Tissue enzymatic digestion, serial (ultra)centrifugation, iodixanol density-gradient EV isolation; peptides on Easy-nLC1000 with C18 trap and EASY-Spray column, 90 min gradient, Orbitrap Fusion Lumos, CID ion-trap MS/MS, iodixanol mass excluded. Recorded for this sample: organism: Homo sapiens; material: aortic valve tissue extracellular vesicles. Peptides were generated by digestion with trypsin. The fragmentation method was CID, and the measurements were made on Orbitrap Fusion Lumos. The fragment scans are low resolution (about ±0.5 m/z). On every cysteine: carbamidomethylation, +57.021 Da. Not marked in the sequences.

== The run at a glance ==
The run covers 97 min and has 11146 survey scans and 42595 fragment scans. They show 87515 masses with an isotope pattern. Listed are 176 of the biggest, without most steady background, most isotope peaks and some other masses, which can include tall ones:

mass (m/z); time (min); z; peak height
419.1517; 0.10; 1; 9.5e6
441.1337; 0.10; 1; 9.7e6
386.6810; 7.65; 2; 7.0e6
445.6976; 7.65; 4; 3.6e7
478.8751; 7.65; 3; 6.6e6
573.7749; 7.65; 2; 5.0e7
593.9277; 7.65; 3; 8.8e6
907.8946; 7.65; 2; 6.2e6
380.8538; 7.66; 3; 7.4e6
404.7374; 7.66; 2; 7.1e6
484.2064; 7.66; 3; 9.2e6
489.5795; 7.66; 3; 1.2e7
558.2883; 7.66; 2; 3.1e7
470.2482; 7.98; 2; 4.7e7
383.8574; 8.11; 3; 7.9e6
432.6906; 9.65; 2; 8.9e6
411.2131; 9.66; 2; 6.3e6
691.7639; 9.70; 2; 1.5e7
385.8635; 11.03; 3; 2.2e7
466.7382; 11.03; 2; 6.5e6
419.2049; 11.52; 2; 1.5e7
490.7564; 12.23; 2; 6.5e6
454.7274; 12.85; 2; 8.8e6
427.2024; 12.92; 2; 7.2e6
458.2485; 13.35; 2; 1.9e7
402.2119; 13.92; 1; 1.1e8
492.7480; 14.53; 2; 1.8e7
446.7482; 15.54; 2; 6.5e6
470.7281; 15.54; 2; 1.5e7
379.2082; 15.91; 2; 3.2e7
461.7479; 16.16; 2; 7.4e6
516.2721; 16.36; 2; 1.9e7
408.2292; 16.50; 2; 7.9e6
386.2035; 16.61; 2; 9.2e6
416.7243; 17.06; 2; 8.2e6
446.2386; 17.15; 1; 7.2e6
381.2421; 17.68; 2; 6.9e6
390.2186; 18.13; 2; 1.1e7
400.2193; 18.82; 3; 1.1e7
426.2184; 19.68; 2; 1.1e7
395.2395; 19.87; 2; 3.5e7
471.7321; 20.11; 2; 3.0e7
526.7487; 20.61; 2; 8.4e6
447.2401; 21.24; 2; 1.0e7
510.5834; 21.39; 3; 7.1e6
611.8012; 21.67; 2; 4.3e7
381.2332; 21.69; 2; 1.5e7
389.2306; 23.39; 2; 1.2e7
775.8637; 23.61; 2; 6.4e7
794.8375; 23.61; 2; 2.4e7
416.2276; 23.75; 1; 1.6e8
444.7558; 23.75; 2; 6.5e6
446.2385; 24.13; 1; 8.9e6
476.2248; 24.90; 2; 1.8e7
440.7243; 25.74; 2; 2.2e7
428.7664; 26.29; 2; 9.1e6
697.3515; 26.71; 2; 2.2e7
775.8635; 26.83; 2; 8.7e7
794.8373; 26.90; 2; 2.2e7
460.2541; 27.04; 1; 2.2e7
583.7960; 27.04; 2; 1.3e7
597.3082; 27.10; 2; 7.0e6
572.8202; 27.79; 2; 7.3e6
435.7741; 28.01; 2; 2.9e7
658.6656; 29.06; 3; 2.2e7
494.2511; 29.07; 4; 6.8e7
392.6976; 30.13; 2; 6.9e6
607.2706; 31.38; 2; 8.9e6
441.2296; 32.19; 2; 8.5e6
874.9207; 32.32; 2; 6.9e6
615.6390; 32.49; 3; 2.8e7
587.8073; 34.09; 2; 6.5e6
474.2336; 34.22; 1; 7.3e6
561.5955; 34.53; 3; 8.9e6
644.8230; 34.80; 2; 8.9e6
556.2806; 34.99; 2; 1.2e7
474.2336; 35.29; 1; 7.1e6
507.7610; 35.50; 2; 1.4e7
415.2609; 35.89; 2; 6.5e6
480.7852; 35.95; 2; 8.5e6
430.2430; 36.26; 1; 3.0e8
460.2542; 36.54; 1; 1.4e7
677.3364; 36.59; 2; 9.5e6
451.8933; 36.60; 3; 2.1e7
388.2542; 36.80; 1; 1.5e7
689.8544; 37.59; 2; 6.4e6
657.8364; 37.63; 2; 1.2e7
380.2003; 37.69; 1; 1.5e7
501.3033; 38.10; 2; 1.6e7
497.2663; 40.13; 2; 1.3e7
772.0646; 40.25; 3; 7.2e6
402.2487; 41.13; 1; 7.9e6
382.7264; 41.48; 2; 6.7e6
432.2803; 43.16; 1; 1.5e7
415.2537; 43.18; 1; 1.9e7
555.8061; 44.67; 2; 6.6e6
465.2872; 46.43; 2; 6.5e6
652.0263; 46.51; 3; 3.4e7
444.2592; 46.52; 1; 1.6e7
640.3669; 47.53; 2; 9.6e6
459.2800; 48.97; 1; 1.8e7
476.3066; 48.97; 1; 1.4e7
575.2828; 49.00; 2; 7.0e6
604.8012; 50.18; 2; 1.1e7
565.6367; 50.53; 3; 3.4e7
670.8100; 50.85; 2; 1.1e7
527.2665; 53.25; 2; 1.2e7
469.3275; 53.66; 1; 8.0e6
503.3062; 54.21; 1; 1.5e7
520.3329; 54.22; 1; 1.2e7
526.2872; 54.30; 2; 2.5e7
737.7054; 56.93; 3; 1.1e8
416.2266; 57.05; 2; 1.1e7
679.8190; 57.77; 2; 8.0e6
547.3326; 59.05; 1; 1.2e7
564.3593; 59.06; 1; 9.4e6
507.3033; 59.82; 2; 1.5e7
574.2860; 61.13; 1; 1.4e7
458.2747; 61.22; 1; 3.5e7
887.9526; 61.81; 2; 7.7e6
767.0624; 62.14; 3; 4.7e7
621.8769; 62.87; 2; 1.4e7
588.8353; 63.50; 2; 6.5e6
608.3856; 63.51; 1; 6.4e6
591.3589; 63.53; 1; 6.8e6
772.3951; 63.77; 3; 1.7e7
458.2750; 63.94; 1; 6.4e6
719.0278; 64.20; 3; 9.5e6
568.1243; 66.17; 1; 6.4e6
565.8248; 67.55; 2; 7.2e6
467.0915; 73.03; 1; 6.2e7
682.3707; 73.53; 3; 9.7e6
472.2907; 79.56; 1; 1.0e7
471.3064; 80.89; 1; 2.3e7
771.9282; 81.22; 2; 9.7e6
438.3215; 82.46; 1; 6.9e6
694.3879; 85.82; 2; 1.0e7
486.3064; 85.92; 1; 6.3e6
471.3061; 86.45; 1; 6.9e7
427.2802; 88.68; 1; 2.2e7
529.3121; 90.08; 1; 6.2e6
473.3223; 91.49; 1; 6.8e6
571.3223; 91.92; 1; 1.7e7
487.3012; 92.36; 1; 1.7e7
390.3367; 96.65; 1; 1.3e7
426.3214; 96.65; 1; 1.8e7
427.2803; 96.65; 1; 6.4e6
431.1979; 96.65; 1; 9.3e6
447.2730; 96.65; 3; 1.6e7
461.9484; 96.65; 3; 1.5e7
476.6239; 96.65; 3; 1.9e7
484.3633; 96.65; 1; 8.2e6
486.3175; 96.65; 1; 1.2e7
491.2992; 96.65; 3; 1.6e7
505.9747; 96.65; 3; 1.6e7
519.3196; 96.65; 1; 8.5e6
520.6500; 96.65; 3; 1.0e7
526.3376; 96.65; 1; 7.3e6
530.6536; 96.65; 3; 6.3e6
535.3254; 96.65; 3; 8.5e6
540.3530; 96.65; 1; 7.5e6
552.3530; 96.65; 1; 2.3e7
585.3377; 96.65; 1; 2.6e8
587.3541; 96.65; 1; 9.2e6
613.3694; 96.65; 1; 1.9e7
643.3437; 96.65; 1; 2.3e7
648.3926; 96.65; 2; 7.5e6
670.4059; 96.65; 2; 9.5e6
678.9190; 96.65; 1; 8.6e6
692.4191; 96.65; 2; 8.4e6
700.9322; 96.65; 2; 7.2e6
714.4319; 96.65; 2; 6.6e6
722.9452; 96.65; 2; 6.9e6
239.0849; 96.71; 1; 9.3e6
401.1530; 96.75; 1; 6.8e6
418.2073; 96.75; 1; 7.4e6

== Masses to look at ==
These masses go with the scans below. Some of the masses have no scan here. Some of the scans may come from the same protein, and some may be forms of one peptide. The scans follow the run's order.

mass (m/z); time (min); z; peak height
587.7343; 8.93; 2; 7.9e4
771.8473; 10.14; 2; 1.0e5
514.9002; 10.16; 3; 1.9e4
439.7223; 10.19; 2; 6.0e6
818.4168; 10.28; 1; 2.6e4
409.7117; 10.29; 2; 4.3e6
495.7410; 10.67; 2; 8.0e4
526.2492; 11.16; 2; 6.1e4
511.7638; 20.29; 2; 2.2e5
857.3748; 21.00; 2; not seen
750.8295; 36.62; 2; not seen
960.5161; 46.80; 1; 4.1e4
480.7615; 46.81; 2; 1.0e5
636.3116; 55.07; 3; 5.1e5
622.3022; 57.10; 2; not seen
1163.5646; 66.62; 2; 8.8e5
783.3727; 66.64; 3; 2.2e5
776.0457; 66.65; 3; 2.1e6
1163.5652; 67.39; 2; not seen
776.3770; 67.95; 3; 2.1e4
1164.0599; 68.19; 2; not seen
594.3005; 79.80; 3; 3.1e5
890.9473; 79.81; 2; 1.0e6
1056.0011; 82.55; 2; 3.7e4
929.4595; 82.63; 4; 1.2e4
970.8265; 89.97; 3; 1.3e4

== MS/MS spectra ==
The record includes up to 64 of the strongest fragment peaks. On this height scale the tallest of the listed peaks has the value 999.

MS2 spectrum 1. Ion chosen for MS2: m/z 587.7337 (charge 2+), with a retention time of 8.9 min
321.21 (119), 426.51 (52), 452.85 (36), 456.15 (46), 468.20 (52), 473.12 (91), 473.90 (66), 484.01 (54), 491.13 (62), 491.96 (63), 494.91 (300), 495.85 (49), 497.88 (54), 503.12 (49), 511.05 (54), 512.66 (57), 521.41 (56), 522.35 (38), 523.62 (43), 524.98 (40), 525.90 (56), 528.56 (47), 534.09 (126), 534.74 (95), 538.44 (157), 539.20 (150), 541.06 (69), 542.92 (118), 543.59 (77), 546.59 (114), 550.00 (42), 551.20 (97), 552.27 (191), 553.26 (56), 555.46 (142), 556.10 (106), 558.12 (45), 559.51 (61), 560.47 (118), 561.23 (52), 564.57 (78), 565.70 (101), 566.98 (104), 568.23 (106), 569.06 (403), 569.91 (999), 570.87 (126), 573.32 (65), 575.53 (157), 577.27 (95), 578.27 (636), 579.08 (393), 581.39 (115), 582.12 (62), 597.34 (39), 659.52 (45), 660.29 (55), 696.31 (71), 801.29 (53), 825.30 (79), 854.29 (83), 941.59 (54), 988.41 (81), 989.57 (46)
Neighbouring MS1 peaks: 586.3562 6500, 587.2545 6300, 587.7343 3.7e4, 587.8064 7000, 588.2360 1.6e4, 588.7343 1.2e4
Possible identities:
1. ADM[+31.9898]EDLM[+15.9949]SSK, probable
Annotation: 321.21 y3; 468.20 y4; 494.91 y8^2+; 552.27 y9^2+; 578.27 precursor-H2O^2+; 581.39 y5; 696.31 y6; 825.30 y7; 854.29 b7; 988.41 y8; 989.57 y8 isotope

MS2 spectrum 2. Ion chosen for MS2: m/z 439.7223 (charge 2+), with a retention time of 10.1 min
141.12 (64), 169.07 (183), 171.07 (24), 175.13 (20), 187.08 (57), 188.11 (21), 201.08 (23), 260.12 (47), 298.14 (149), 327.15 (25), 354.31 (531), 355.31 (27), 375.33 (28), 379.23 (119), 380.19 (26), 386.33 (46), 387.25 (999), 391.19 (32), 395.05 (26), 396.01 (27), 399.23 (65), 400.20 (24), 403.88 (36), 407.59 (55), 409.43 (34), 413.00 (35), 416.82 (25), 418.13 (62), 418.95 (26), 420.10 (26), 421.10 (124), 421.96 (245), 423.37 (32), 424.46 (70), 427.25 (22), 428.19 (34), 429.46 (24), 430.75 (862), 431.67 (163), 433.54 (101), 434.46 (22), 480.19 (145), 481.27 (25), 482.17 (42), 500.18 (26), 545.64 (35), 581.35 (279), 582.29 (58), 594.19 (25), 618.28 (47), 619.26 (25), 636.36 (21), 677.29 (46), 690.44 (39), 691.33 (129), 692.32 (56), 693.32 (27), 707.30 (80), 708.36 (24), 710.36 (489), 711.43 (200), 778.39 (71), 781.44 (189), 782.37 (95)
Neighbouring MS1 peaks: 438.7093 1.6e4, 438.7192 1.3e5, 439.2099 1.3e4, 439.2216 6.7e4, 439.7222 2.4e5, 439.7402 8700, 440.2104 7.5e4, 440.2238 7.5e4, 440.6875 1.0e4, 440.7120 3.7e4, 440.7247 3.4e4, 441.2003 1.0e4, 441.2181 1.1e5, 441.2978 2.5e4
Possible identities:
1. PAETTGFR, secure
Annotation: 141.12 a2; 169.07 b2; 175.13 y1; 298.14 b3; 379.23 y3; 380.19 y3 isotope; 399.23 b4; 400.20 b4 isotope; 430.75 precursor-H2O^2+; 480.19 y4; 481.27 y4 isotope; 482.17 b5-H2O; 500.18 b5; 581.35 y5; 582.29 y5 isotope; 710.36 y6; 711.43 y6 isotope; 781.44 y7; 782.37 y7 isotope

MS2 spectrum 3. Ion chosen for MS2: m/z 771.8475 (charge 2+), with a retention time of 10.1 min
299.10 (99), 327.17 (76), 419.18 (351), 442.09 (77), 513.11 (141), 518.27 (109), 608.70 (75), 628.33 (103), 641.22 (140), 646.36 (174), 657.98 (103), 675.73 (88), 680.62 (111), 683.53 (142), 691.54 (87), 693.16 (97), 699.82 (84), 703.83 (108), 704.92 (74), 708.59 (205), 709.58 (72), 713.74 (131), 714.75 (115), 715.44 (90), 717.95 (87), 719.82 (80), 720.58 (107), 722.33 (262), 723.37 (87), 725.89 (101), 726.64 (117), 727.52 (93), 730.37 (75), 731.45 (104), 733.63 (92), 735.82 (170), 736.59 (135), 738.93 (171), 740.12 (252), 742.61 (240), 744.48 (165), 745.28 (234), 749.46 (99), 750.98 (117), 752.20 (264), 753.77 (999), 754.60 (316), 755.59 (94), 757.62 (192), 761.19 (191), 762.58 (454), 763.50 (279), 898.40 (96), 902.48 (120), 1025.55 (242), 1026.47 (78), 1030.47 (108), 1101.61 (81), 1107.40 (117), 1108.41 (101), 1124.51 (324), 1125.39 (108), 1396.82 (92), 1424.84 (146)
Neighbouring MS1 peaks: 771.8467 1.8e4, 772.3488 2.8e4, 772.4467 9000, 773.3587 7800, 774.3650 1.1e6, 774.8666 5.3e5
Possible identities:
1. M[+31.9898]YDAQQQQVGTNK, probable
Annotation: 299.10 a2; 327.17 b2; 419.18 y4; 442.09 b3; 513.11 b4; 518.27 y5; 608.70 y11^2+; 628.33 y6-H2O; 641.22 b5; 646.36 y6; 752.20 b6-NH3; 762.58 precursor-H2O^2+; 902.48 y8; 1030.47 y9; 1101.61 y10; 1107.40 b9-NH3; 1108.41 b9-NH3 isotope; 1124.51 b9; 1125.39 b9 isotope

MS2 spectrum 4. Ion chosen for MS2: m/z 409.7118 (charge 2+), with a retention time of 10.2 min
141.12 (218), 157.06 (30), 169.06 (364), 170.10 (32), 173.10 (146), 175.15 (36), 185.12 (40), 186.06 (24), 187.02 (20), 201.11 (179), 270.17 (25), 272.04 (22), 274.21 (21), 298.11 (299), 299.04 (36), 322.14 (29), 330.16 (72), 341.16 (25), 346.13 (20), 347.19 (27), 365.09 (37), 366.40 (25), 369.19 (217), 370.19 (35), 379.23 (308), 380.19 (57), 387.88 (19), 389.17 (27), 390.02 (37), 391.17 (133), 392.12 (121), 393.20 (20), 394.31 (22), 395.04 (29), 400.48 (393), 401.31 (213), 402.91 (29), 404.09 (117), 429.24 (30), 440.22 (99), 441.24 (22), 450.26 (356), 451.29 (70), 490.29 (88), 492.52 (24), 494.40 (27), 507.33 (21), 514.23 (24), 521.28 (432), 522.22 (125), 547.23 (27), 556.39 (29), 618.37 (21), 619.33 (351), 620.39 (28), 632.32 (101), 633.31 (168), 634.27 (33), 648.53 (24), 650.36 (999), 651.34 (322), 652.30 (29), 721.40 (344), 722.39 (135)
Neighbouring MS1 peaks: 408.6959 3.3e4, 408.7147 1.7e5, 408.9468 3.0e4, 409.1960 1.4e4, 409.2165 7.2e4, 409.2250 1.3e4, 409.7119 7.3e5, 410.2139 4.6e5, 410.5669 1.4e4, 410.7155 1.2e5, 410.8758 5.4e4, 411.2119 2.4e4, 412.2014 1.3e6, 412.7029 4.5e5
Possible identities:
1. PAEAAGFR, secure
Annotation: 141.12 a2; 169.06 b2; 175.15 y1; 270.17 a3; 298.11 b3; 322.14 y2; 341.16 a4; 369.19 b4; 370.19 b4 isotope; 379.23 y3; 380.19 y3 isotope; 400.48 precursor-H2O^2+; 440.22 b5; 441.24 b5 isotope; 450.26 y4; 451.29 y4 isotope; 521.28 y5; 522.22 y5 isotope; 632.32 y6-H2O; 633.31 y6-NH3; 634.27 y6-NH3 isotope; 650.36 y6; 651.34 y6 isotope; 721.40 y7; 722.39 y7 isotope

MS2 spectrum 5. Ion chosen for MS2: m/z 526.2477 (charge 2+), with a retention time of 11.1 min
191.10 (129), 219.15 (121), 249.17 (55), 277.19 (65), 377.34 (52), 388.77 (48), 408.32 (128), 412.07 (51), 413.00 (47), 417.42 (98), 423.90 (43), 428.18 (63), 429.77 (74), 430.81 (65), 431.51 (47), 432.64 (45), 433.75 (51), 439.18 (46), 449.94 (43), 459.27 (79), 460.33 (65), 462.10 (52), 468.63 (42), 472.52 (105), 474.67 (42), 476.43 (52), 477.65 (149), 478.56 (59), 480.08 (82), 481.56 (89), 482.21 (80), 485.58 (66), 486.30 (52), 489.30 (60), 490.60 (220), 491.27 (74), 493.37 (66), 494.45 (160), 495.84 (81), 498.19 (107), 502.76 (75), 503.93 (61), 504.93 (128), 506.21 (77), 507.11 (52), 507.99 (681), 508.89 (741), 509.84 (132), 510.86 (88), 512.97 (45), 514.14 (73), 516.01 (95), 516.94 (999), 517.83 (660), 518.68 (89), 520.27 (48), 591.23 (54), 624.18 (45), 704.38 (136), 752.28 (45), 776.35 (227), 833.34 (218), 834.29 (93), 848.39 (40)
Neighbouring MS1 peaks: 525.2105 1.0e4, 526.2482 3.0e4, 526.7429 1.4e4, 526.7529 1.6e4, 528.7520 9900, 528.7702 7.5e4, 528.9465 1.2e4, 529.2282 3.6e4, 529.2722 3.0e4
Possible identities:
1. AFELM[+31.9898]HSGK, probable
Annotation: 191.10 a2; 219.15 b2; 417.42 y7^2+; 428.18 y4; 516.94 precursor-H2O^2+; 591.23 y5; 624.18 b5; 704.38 y6; 833.34 y7; 834.29 y7 isotope; 848.39 b7

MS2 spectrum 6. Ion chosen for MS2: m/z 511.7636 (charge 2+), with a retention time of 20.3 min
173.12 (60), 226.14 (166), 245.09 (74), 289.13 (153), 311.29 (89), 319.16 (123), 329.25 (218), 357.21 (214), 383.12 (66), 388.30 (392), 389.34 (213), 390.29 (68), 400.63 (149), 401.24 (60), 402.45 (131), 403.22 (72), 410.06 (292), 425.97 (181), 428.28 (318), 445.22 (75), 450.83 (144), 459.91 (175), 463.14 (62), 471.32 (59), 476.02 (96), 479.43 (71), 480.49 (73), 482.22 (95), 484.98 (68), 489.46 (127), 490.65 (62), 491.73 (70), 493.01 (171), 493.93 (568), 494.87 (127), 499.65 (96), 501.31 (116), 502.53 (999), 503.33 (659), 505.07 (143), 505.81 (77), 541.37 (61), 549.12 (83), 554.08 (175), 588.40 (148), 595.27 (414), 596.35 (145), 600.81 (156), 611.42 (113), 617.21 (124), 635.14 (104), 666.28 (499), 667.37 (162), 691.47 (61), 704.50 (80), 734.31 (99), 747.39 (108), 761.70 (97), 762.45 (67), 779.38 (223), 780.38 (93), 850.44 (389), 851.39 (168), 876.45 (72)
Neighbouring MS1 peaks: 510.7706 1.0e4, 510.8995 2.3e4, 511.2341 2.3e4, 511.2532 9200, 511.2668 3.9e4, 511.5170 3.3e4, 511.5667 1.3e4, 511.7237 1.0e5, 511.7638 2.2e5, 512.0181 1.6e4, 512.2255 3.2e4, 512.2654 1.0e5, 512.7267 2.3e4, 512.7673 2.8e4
Possible identities:
1. ATALAIM[+31.9898]GDK, probable
Annotation: 173.12 b2; 226.14 b3-H2O; 245.09 y2-NH3; 319.16 y3; 329.25 a4; 357.21 b4; 425.97 y8^2+; 428.28 b5; 482.22 y4; 502.53 precursor-H2O^2+; 541.37 b6; 595.27 y5; 596.35 y5 isotope; 666.28 y6; 667.37 y6 isotope; 704.50 b7; 762.45 y7-NH3; 779.38 y7; 780.38 y7 isotope; 850.44 y8; 851.39 y8 isotope; 876.45 b9

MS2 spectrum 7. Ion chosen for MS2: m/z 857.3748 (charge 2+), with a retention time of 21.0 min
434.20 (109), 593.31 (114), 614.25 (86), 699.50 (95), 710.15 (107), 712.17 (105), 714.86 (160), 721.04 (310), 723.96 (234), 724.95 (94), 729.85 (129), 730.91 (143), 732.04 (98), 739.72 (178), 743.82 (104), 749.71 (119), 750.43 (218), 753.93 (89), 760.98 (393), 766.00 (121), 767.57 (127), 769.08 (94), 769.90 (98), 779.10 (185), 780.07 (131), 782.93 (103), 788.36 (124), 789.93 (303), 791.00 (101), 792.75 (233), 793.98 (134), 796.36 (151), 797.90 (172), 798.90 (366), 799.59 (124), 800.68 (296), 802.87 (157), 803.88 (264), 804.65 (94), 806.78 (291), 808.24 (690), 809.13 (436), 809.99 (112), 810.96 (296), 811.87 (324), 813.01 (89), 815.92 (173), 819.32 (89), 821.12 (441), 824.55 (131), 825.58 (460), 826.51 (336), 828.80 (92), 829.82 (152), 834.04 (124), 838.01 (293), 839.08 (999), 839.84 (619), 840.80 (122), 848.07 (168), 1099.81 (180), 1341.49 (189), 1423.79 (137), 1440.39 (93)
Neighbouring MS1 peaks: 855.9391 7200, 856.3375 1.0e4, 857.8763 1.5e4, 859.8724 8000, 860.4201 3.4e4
Possible identities:
1. SWVNQM[+31.9898]ESQTGEASK, outside chance
Annotation: 434.20 y4; 614.25 y11^2+; 721.04 y13^2+; 750.43 a6; 1341.49 y12

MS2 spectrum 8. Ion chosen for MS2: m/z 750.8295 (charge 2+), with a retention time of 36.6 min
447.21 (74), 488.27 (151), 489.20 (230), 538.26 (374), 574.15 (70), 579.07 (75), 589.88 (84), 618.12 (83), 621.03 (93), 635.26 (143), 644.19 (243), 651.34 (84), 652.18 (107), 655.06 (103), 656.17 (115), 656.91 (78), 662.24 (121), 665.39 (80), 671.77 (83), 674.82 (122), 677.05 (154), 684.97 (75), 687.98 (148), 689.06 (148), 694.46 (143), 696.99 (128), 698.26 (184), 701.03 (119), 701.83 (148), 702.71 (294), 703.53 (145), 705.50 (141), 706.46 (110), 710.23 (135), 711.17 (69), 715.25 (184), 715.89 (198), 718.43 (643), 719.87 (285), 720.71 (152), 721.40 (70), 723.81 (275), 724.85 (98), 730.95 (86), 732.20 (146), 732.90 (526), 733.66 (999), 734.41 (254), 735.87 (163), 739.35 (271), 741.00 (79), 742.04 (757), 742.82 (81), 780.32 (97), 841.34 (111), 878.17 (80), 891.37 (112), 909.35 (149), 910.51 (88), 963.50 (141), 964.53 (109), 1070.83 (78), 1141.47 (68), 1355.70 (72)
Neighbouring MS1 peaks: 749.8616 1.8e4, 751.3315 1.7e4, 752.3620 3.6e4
Possible identities:
1. VDFTEEEINNM[+31.9898]K, probable
Annotation: 538.26 y4; 574.15 b5-H2O; 651.34 y5; 721.40 b6; 742.04 precursor-H2O^2+; 780.32 y6; 891.37 y7-H2O; 909.35 y7; 910.51 y7 isotope; 963.50 b8; 964.53 b8 isotope

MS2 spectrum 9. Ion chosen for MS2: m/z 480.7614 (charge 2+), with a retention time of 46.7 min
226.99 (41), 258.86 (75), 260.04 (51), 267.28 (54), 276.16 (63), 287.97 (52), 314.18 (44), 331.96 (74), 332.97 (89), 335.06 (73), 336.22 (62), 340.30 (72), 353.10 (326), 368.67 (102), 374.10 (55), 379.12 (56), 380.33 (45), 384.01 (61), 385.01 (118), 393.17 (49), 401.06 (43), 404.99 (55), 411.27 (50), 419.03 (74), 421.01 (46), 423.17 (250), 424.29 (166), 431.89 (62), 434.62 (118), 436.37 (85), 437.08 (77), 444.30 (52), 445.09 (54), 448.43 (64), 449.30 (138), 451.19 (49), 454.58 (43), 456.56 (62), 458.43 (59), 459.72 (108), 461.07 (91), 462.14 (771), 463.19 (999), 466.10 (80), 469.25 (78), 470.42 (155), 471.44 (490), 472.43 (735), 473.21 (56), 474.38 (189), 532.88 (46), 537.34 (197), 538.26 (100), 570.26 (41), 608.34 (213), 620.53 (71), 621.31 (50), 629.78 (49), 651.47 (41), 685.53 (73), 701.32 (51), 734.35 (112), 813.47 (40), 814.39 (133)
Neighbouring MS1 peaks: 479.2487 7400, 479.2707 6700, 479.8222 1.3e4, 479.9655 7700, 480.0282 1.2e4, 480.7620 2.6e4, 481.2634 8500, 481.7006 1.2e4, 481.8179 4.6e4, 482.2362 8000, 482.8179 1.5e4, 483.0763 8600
Possible identities:
1. [-17.0265]-QIQANYLK, secure
Annotation: 353.10 b3; 368.67 y6^2+; 423.17 y3; 471.44 precursor-H2O^2+; 537.34 y4; 608.34 y5; 701.32 b6; 814.39 b7

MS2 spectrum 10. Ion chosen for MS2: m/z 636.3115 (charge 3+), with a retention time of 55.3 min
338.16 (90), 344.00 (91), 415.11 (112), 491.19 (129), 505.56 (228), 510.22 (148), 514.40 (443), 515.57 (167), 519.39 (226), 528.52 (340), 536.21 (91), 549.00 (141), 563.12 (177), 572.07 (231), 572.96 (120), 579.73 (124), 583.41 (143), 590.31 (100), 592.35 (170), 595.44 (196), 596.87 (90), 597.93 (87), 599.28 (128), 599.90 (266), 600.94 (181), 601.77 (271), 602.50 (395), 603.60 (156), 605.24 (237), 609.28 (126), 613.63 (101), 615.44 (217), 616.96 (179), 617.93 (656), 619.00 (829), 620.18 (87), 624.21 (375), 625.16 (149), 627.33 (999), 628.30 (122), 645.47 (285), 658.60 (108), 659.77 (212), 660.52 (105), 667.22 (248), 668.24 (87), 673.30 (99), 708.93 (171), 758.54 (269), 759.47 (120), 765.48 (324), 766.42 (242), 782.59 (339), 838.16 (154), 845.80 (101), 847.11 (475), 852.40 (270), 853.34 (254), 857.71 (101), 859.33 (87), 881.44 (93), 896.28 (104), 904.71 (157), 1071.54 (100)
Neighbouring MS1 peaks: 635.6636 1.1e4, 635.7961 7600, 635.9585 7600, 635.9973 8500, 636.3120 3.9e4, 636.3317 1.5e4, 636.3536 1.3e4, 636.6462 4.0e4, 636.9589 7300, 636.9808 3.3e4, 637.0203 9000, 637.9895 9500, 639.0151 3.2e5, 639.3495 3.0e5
Possible identities:
1. VDEFVTHNLSFDEINK, secure
Annotation: 344.00 b3; 491.19 b4; 528.52 b9^2+; 572.07 b10^2+; 590.31 b5; 645.47 b11^2+; 673.30 b6-H2O; 708.93 y12^2+; 765.48 y6; 782.59 y13^2+; 847.11 y14^2+; 852.40 y7; 904.71 y15^2+

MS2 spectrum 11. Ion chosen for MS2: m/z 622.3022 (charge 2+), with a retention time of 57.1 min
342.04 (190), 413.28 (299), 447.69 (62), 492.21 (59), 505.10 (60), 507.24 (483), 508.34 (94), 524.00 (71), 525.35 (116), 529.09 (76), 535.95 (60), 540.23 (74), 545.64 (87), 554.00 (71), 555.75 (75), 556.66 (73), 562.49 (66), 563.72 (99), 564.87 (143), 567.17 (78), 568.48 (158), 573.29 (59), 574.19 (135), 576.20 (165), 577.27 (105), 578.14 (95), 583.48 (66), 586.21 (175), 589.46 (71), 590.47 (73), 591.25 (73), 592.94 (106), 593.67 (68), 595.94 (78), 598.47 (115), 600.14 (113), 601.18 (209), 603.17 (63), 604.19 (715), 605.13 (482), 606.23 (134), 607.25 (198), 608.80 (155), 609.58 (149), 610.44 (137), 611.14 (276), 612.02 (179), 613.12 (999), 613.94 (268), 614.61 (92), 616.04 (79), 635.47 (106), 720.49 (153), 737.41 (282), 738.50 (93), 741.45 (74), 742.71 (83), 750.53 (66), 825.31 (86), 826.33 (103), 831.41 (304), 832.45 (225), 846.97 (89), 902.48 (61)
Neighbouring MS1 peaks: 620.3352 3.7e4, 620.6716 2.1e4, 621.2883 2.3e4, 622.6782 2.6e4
Possible identities:
1. NLNAPVQPFED, uncertain
Annotation: 413.28 b4; 492.21 b5-H2O; 507.24 y4; 508.34 y4 isotope; 613.12 precursor-H2O^2+; 737.41 b7; 738.50 b7 isotope; 831.41 y7; 902.48 y8

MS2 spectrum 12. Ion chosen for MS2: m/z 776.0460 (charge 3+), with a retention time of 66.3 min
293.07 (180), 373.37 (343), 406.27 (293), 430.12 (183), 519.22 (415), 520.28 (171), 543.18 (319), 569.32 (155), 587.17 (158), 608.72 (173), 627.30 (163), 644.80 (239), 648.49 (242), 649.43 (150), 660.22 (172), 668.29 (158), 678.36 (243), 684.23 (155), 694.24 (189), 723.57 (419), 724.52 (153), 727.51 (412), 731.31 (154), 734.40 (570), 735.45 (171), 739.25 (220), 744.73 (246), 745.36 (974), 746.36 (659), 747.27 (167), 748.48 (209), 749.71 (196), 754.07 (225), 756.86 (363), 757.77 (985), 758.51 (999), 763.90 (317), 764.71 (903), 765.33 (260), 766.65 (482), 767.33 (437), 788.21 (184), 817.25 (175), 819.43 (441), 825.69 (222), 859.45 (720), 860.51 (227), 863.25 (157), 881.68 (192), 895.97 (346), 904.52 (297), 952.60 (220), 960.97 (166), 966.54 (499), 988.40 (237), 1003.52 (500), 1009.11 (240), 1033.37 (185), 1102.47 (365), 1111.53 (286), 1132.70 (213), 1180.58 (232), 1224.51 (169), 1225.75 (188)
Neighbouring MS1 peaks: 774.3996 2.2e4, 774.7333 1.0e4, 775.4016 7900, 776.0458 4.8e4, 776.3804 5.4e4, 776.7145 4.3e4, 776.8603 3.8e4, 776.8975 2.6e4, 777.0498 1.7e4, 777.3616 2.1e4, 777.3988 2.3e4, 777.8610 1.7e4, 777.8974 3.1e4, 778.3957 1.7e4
Possible identities:
1. YELLGTGFTELNENPGAQSASK, secure
Annotation: 293.07 b2; 373.37 y8^2+; 406.27 b3; 519.22 b4; 520.28 y5; 723.57 y14^2+; 734.40 b7 or b13^2+; 745.36 y8; 825.69 y16^2+; 859.45 y9; 860.51 y9 isotope; 960.97 y19^2+; 988.40 y10; 1102.47 y11; 1111.53 b10; 1224.51 b11

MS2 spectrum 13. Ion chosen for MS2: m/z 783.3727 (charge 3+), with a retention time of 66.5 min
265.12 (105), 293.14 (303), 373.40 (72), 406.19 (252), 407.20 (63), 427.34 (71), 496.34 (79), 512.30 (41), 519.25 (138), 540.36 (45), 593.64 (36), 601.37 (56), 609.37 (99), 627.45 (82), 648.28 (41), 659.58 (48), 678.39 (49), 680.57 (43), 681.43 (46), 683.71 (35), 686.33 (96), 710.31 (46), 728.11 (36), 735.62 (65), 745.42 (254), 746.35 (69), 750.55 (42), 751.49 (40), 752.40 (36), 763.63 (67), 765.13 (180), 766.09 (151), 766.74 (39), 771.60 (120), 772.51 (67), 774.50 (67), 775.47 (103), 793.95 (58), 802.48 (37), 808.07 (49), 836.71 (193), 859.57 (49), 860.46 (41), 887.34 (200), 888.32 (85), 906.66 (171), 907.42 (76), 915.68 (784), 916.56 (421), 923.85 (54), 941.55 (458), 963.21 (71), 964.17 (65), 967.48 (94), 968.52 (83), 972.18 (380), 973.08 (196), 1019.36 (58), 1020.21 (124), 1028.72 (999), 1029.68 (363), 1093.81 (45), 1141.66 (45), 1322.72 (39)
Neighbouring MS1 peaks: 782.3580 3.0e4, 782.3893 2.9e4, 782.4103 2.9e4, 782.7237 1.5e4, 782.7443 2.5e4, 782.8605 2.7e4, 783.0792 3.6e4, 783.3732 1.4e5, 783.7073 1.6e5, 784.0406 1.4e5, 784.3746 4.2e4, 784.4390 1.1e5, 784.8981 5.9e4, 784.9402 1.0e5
Possible identities:
1. YELLGTGFTELNENPGAQSASK with a sodium ion in place of a proton (+21.982 Da); the site is not settled, uncertain
Annotation: 265.12 a2; 293.14 b2; 373.40 y8^2+; 406.19 b3; 407.20 b3 isotope; 519.25 b4; 648.28 y7; 745.42 y8; 746.35 y8 isotope; 802.48 b14^2+; 808.07 y15^2+; 836.71 y16^2+; 859.57 y9; 887.34 y17^2+; 915.68 y18^2+; 972.18 y19^2+; 1028.72 y20^2+

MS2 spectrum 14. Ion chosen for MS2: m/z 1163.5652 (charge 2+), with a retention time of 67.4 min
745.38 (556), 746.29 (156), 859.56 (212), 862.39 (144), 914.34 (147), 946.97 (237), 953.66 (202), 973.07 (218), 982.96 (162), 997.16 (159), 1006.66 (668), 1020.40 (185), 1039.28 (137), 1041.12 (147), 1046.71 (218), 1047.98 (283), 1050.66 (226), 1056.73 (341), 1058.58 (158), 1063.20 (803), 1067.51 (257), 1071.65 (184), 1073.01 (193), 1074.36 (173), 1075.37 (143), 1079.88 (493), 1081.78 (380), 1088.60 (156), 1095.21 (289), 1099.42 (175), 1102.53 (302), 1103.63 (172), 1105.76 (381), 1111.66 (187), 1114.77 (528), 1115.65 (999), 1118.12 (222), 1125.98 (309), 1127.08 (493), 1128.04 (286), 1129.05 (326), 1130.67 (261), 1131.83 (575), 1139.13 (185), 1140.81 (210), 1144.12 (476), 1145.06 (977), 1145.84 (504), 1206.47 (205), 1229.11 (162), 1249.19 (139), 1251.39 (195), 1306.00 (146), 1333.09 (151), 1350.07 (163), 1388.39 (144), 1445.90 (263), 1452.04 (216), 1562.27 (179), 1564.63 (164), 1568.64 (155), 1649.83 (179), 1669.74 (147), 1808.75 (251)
Same neutral mass as scan 12, in a different charge state. Shared peaks include that scan's b10, y8, y9 and y11.
Possible identities:
1. YELLGTGFTELNENPGAQSASK, probable
Annotation: 745.38 y8; 746.29 y8 isotope; 859.56 y9; 1102.53 y11; 1103.63 y11 isotope; 1111.66 b10; 1206.47 b11-H2O; 1445.90 y14; 1564.63 b14-NH3; 1649.83 y16

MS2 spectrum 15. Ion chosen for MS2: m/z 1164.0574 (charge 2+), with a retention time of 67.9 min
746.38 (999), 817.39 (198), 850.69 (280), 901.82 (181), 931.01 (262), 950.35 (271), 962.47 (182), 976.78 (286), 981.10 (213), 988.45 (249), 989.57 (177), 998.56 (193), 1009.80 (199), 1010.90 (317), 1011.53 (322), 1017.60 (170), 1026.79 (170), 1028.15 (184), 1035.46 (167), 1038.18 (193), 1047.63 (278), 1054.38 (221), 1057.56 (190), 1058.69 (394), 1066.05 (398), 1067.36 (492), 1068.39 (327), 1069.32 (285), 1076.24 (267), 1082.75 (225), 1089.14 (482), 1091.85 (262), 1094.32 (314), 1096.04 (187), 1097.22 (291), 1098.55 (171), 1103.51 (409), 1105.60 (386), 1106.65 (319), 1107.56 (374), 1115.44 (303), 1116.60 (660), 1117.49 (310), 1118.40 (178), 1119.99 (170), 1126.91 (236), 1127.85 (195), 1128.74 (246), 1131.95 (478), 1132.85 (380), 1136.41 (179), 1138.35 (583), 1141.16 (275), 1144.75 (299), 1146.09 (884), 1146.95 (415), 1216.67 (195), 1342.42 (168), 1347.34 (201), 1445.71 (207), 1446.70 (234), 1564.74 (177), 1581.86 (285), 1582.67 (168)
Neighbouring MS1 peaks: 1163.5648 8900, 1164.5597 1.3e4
Possible identities:
1. YELLGTGFTELNENPGAQ[+0.9840]SASK, uncertain
2. YELLGTGFTELN[+0.9840]ENPGAQSASK, outside chance
Same sequence; the site is what is uncertain.
Annotation (best match): 746.38 y8; 1082.75 y21^2+; 1103.51 y11; 1216.67 y12; 1446.70 y14; 1564.74 b14-NH3; 1581.86 b14; 1582.67 b14 isotope

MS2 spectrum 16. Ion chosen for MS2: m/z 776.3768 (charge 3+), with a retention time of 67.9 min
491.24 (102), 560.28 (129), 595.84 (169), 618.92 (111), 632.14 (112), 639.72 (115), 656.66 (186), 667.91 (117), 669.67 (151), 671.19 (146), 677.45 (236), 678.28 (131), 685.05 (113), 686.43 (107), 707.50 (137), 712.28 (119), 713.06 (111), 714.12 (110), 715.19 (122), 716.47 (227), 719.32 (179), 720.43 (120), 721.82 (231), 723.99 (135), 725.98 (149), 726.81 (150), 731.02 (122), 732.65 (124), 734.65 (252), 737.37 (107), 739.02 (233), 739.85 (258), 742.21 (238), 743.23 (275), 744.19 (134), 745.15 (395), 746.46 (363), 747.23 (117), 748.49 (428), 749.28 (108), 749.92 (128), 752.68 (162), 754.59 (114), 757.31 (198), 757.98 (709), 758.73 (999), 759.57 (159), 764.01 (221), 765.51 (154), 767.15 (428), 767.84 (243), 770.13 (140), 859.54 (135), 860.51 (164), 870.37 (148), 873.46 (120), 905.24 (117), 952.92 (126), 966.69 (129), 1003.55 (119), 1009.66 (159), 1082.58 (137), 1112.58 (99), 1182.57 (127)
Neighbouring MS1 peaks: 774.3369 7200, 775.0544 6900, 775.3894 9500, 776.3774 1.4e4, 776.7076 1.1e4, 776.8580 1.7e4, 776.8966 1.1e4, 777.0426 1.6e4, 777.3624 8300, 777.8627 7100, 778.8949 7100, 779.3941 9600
Possible identities: unknown

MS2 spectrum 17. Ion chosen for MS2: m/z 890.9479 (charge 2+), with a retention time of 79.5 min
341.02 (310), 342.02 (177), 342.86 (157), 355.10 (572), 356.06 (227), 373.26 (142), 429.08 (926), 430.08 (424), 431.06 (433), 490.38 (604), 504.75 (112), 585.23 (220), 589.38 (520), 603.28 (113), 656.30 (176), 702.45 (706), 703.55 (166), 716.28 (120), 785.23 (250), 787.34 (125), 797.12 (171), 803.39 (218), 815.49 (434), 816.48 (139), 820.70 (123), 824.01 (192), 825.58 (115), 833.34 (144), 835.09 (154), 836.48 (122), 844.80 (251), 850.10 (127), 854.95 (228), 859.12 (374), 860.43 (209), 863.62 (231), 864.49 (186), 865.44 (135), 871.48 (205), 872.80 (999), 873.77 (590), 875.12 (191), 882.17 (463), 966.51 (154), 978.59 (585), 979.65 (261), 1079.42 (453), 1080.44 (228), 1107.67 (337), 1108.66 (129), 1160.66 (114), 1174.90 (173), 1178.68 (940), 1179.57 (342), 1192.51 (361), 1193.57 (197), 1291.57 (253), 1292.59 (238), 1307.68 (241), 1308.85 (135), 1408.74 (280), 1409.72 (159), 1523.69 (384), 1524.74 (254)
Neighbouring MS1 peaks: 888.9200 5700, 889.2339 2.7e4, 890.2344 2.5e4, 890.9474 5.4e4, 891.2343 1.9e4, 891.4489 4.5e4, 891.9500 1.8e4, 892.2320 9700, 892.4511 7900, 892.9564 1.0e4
Possible identities:
1. TGVDTEAEYIIVDLDK, secure
Annotation: 355.10 b4-H2O; 373.26 b4; 490.38 y4; 585.23 b6-H2O; 589.38 y5; 603.28 b6; 656.30 b7-H2O; 702.45 y6; 703.55 y6 isotope; 803.39 b8; 815.49 y7; 816.48 y7 isotope; 882.17 precursor-H2O^2+; 966.51 b9; 978.59 y8; 979.65 y8 isotope; 1079.42 b10; 1080.44 b10 isotope; 1107.67 y9; 1108.66 y9 isotope; 1160.66 y10-H2O; 1178.68 y10; 1179.57 y10 isotope; 1192.51 b11; 1193.57 b11 isotope; 1291.57 b12; 1292.59 b12 isotope; 1307.68 y11; 1308.85 y11 isotope; 1408.74 y12; 1409.72 y12 isotope; 1523.69 y13; 1524.74 y13 isotope

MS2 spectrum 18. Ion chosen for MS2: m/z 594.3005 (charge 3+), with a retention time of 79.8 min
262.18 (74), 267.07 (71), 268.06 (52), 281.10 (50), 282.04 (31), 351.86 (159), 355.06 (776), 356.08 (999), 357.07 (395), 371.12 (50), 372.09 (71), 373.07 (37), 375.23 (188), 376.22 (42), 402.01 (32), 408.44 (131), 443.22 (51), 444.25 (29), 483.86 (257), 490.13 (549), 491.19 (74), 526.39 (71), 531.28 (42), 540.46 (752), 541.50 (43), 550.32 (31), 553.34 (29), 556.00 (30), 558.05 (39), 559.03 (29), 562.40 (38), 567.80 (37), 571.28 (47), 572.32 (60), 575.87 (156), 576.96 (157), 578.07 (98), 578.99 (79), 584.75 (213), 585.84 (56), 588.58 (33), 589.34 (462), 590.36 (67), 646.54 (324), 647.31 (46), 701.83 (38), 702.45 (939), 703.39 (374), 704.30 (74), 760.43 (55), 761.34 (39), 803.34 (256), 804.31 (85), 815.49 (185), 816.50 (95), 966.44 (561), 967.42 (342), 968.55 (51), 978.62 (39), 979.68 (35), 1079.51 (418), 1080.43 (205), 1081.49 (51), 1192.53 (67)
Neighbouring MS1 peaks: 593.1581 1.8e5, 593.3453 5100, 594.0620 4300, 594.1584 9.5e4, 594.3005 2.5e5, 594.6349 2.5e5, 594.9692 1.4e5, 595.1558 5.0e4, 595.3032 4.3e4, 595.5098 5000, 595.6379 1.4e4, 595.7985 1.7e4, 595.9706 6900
The same neutral mass as scan 17, in a different charge state and at about the same time. Recurring here: scan 17's b8, b9, b10, b11, y5, y6, y7 and y8.
Possible identities:
1. TGVDTEAEYIIVDLDK, secure
Annotation: 262.18 y2; 351.86 y6^2+; 375.23 y3; 376.22 y3 isotope; 408.44 y7^2+; 483.86 b9^2+; 490.13 y4 or y8^2+; 531.28 b10-H2O^2+; 540.46 b10^2+; 571.28 y5-H2O; 572.32 y5-NH3; 589.34 y5; 590.36 y5 isotope; 646.54 b12^2+; 702.45 y6; 703.39 y6 isotope; 760.43 b14^2+; 803.34 b8; 804.31 b8 isotope; 815.49 y7; 816.50 y7 isotope; 966.44 b9; 967.42 b9 isotope; 978.62 y8; 1079.51 b10; 1080.43 b10 isotope; 1192.53 b11

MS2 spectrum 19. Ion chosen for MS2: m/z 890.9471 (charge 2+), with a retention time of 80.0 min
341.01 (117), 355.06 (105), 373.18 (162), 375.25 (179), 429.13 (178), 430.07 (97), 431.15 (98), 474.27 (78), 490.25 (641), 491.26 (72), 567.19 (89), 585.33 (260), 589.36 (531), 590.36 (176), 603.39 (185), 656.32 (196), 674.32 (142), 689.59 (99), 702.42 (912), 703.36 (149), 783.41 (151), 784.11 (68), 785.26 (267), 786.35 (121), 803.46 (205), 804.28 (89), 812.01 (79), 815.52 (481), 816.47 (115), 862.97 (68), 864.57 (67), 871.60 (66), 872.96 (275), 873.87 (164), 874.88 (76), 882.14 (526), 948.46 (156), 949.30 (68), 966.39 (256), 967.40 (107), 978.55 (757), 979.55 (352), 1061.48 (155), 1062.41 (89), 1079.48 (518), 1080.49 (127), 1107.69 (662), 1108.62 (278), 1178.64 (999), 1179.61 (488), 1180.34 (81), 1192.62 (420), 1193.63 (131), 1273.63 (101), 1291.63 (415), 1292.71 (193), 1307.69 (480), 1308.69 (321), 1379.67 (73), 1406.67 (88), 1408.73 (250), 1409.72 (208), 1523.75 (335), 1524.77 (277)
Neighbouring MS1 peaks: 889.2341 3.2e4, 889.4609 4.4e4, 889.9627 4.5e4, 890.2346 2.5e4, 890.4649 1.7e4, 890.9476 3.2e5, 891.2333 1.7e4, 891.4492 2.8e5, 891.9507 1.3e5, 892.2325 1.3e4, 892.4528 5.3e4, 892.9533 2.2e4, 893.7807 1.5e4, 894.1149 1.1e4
The same neutral mass as scan 18, at another charge and at about the same time. Recurring here: that scan's b9, b10, b11, y3, y5, y6, y7 and y8.
Possible identities:
1. TGVDTEAEYIIVDLDK, secure
Annotation: 373.18 b4; 375.25 y3; 474.27 b5; 490.25 y4; 491.26 y4 isotope; 585.33 b6-H2O; 589.36 y5; 590.36 y5 isotope; 603.39 b6; 656.32 b7-H2O; 674.32 b7; 702.42 y6; 703.36 y6 isotope; 785.26 b8-H2O; 786.35 b8-H2O isotope; 812.01 y14^2+; 815.52 y7; 816.47 y7 isotope; 882.14 precursor-H2O^2+; 948.46 b9-H2O; 949.30 b9-H2O isotope; 966.39 b9; 967.40 b9 isotope; 978.55 y8; 979.55 y8 isotope; 1061.48 b10-H2O; 1062.41 b10-H2O isotope; 1079.48 b10; 1080.49 b10 isotope; 1107.69 y9; 1108.62 y9 isotope; 1178.64 y10; 1179.61 y10 isotope; 1192.62 b11; 1193.63 b11 isotope; 1273.63 b12-H2O; 1291.63 b12; 1292.71 b12 isotope; 1307.69 y11; 1308.69 y11 isotope; 1406.67 b13; 1408.73 y12; 1409.72 y12 isotope; 1523.75 y13; 1524.77 y13 isotope

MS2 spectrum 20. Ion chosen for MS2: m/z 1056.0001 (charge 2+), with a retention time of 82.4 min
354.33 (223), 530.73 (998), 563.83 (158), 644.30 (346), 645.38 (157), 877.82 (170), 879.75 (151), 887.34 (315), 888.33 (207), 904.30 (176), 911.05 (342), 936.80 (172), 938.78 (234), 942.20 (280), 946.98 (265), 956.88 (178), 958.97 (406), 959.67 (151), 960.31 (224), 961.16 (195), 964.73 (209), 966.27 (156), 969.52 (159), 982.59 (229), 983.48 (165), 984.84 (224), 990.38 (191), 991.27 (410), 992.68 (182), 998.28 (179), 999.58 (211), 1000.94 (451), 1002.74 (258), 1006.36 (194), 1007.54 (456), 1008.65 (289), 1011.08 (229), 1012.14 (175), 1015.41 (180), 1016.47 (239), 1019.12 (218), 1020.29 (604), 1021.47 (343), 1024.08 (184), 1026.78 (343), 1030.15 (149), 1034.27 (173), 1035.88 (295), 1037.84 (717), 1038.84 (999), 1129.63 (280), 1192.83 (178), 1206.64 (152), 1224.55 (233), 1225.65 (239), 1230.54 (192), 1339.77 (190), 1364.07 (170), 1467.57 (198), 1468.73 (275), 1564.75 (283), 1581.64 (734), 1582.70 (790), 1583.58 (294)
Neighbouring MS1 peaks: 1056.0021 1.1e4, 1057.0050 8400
Compared with scan 14, the neutral mass is about 215.13 Da lighter. Moved by the same mass: scan 14's y9 to 644.30 (y7 here), y11 to 887.34 (y9 here), y14 to 1230.54 (y12 here).
Possible identities:
1. YELLGTGFTELNENPGAQSA, probable
Annotation: 644.30 y7; 645.38 y7 isotope; 887.34 y9; 888.33 y9 isotope; 982.59 b9; 983.48 b9 isotope; 1129.63 y11; 1206.64 b11-H2O; 1224.55 b11; 1230.54 y12; 1467.57 b13; 1564.75 b14-NH3; 1581.64 b14; 1582.70 b14 isotope

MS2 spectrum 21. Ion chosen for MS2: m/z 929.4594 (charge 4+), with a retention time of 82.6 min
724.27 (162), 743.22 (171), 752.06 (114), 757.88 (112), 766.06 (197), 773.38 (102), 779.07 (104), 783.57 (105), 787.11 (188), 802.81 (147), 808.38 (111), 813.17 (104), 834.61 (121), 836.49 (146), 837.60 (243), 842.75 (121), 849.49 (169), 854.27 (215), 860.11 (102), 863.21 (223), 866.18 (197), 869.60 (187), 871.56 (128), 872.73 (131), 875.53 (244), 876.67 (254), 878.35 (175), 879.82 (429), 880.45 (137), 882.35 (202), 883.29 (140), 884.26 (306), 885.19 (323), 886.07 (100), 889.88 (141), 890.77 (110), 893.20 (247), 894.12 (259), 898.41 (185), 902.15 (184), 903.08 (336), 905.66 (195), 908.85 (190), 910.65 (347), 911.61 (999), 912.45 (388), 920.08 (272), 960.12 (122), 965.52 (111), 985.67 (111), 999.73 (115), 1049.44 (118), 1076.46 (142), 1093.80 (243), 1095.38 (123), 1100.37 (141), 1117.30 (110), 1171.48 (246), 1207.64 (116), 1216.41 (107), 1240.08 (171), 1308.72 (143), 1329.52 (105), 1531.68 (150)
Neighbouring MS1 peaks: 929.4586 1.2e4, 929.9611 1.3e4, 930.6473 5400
Possible identities:
1. FTQAGSEVSALLGRIPSAVGYQPTLATDMGTM[+31.9898]QER, outside chance
2. FTQAGSEVSALLGRIPSAVGYQPTLATDM[+31.9898]GTMQER, outside chance
Same sequence; the site is what is uncertain.
Annotation (best match): 766.06 b15^2+; 884.26 y7; 965.52 y17^2+; 1100.37 y9; 1117.30 b22^2+; 1171.48 y10; 1216.41 b24^2+

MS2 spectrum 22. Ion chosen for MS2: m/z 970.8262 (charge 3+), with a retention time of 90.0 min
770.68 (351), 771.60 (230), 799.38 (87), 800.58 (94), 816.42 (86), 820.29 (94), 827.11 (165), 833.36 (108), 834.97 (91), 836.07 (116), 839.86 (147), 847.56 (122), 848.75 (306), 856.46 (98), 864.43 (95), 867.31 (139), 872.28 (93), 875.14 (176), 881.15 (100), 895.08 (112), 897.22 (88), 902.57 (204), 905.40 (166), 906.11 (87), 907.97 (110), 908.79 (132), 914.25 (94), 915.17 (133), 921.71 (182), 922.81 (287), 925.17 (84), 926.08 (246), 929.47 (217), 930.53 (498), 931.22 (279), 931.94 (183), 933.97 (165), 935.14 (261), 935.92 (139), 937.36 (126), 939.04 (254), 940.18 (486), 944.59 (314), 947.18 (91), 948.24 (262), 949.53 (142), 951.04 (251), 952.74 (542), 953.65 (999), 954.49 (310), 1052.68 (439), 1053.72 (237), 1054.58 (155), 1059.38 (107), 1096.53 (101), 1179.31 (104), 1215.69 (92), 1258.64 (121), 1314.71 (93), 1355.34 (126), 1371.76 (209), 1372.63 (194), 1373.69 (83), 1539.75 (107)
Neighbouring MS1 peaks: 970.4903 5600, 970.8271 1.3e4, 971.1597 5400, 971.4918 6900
Possible identities:
1. TVLELM[+31.9898]NPEAQLPQVYPFAADLYQK, outside chance
Annotation: 770.68 y13^2+; 816.42 b7-NH3; 827.11 y14^2+; 833.36 b7; 848.75 b15^2+; 930.53 b8; 1052.68 y9; 1053.72 y9 isotope; 1096.53 y19^2+; 1215.69 y10; 1258.64 b11; 1314.71 y11; 1371.76 b12; 1372.63 b12 isotope; 1539.75 y13

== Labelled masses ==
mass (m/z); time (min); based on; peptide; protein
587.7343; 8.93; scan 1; ADM[+31.9898]EDLM[+15.9949]SSK; MYH10
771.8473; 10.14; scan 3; M[+31.9898]YDAQQQQVGTNK; LRP1
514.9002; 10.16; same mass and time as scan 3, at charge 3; M[+31.9898]YDAQQQQVGTNK; LRP1
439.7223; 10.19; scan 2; PAETTGFR; Phage major tail protein, TP901-1 family (A0A4U9RSA4)
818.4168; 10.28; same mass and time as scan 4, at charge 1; PAEAAGFR; a variant or close relative of Phage major tail protein, TP901-1 family (A0A4U9RSA4)
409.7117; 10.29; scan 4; PAEAAGFR; a variant or close relative of Phage major tail protein, TP901-1 family (A0A4U9RSA4)
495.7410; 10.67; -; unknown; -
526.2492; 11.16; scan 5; AFELM[+31.9898]HSGK; ADH5
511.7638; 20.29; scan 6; ATALAIM[+31.9898]GDK; LRP1
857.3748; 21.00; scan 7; SWVNQM[+31.9898]ESQTGEASK (only a guess); IQGAP1, if the peptide is right
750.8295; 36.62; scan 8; VDFTEEEINNM[+31.9898]K; IQGAP1
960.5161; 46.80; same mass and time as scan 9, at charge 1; [-17.0265]-QIQANYLK; Phage major tail protein, TP901-1 family (A0A4U9RSA4)
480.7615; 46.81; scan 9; [-17.0265]-QIQANYLK; Phage major tail protein, TP901-1 family (A0A4U9RSA4)
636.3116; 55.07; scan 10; VDEFVTHNLSFDEINK; ADH5
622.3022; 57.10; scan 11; NLNAPVQPFED (only a guess); LRP1, if the peptide is right
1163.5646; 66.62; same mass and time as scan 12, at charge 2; YELLGTGFTELNENPGAQSASK; Phage major tail protein, TP901-1 family (A0A4U9RSA4)
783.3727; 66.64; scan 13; YELLGTGFTELNENPGAQSASK with a sodium ion in place of a proton (+21.982 Da) (unlocalised) (only a guess); Phage major tail protein, TP901-1 family (A0A4U9RSA4), if the peptide is right
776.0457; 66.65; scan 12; YELLGTGFTELNENPGAQSASK; Phage major tail protein, TP901-1 family (A0A4U9RSA4)
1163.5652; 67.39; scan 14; YELLGTGFTELNENPGAQSASK; Phage major tail protein, TP901-1 family (A0A4U9RSA4)
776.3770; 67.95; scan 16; unknown; -
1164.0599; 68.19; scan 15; YELLGTGFTELNENPGAQ[+0.9840]SASK (only a guess); Phage major tail protein, TP901-1 family (A0A4U9RSA4), if the peptide is right
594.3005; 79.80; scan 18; TGVDTEAEYIIVDLDK; Phage major tail protein, TP901-1 family (A0A4U9RSA4)
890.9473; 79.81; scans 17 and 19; TGVDTEAEYIIVDLDK; Phage major tail protein, TP901-1 family (A0A4U9RSA4)
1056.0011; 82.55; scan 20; YELLGTGFTELNENPGAQSA; Phage major tail protein, TP901-1 family (A0A4U9RSA4)
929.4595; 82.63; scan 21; FTQAGSEVSALLGRIPSAVGYQPTLATDMGTM[+31.9898]QER (only a guess); ATP5F1B, if the peptide is right
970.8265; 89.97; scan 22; TVLELM[+31.9898]NPEAQLPQVYPFAADLYQK (only a guess); IQGAP1, if the peptide is right

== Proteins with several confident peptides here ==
- Scans 2, 4, 9, 12, 14, 17, 18, 19 and 20: 6 peptides of Phage major tail protein, TP901-1 family (NCTC503_02179, A0A4U9RSA4, Hathewaya histolytica) or of its close relatives. Scans 13 and 15 may belong here too.
- Scans 3 and 6: 2 peptides of Prolow-density lipoprotein receptor-related protein 1 (LRP1, Q07954). These scans cover residues 794-806 and 1789-1798 of its 4544 residues. Scan 11 may belong here too.
- Scans 5 and 10: 2 peptides of Alcohol dehydrogenase class-3 (ADH5, P11766). These scans cover residues 342-366 of its 374 residues.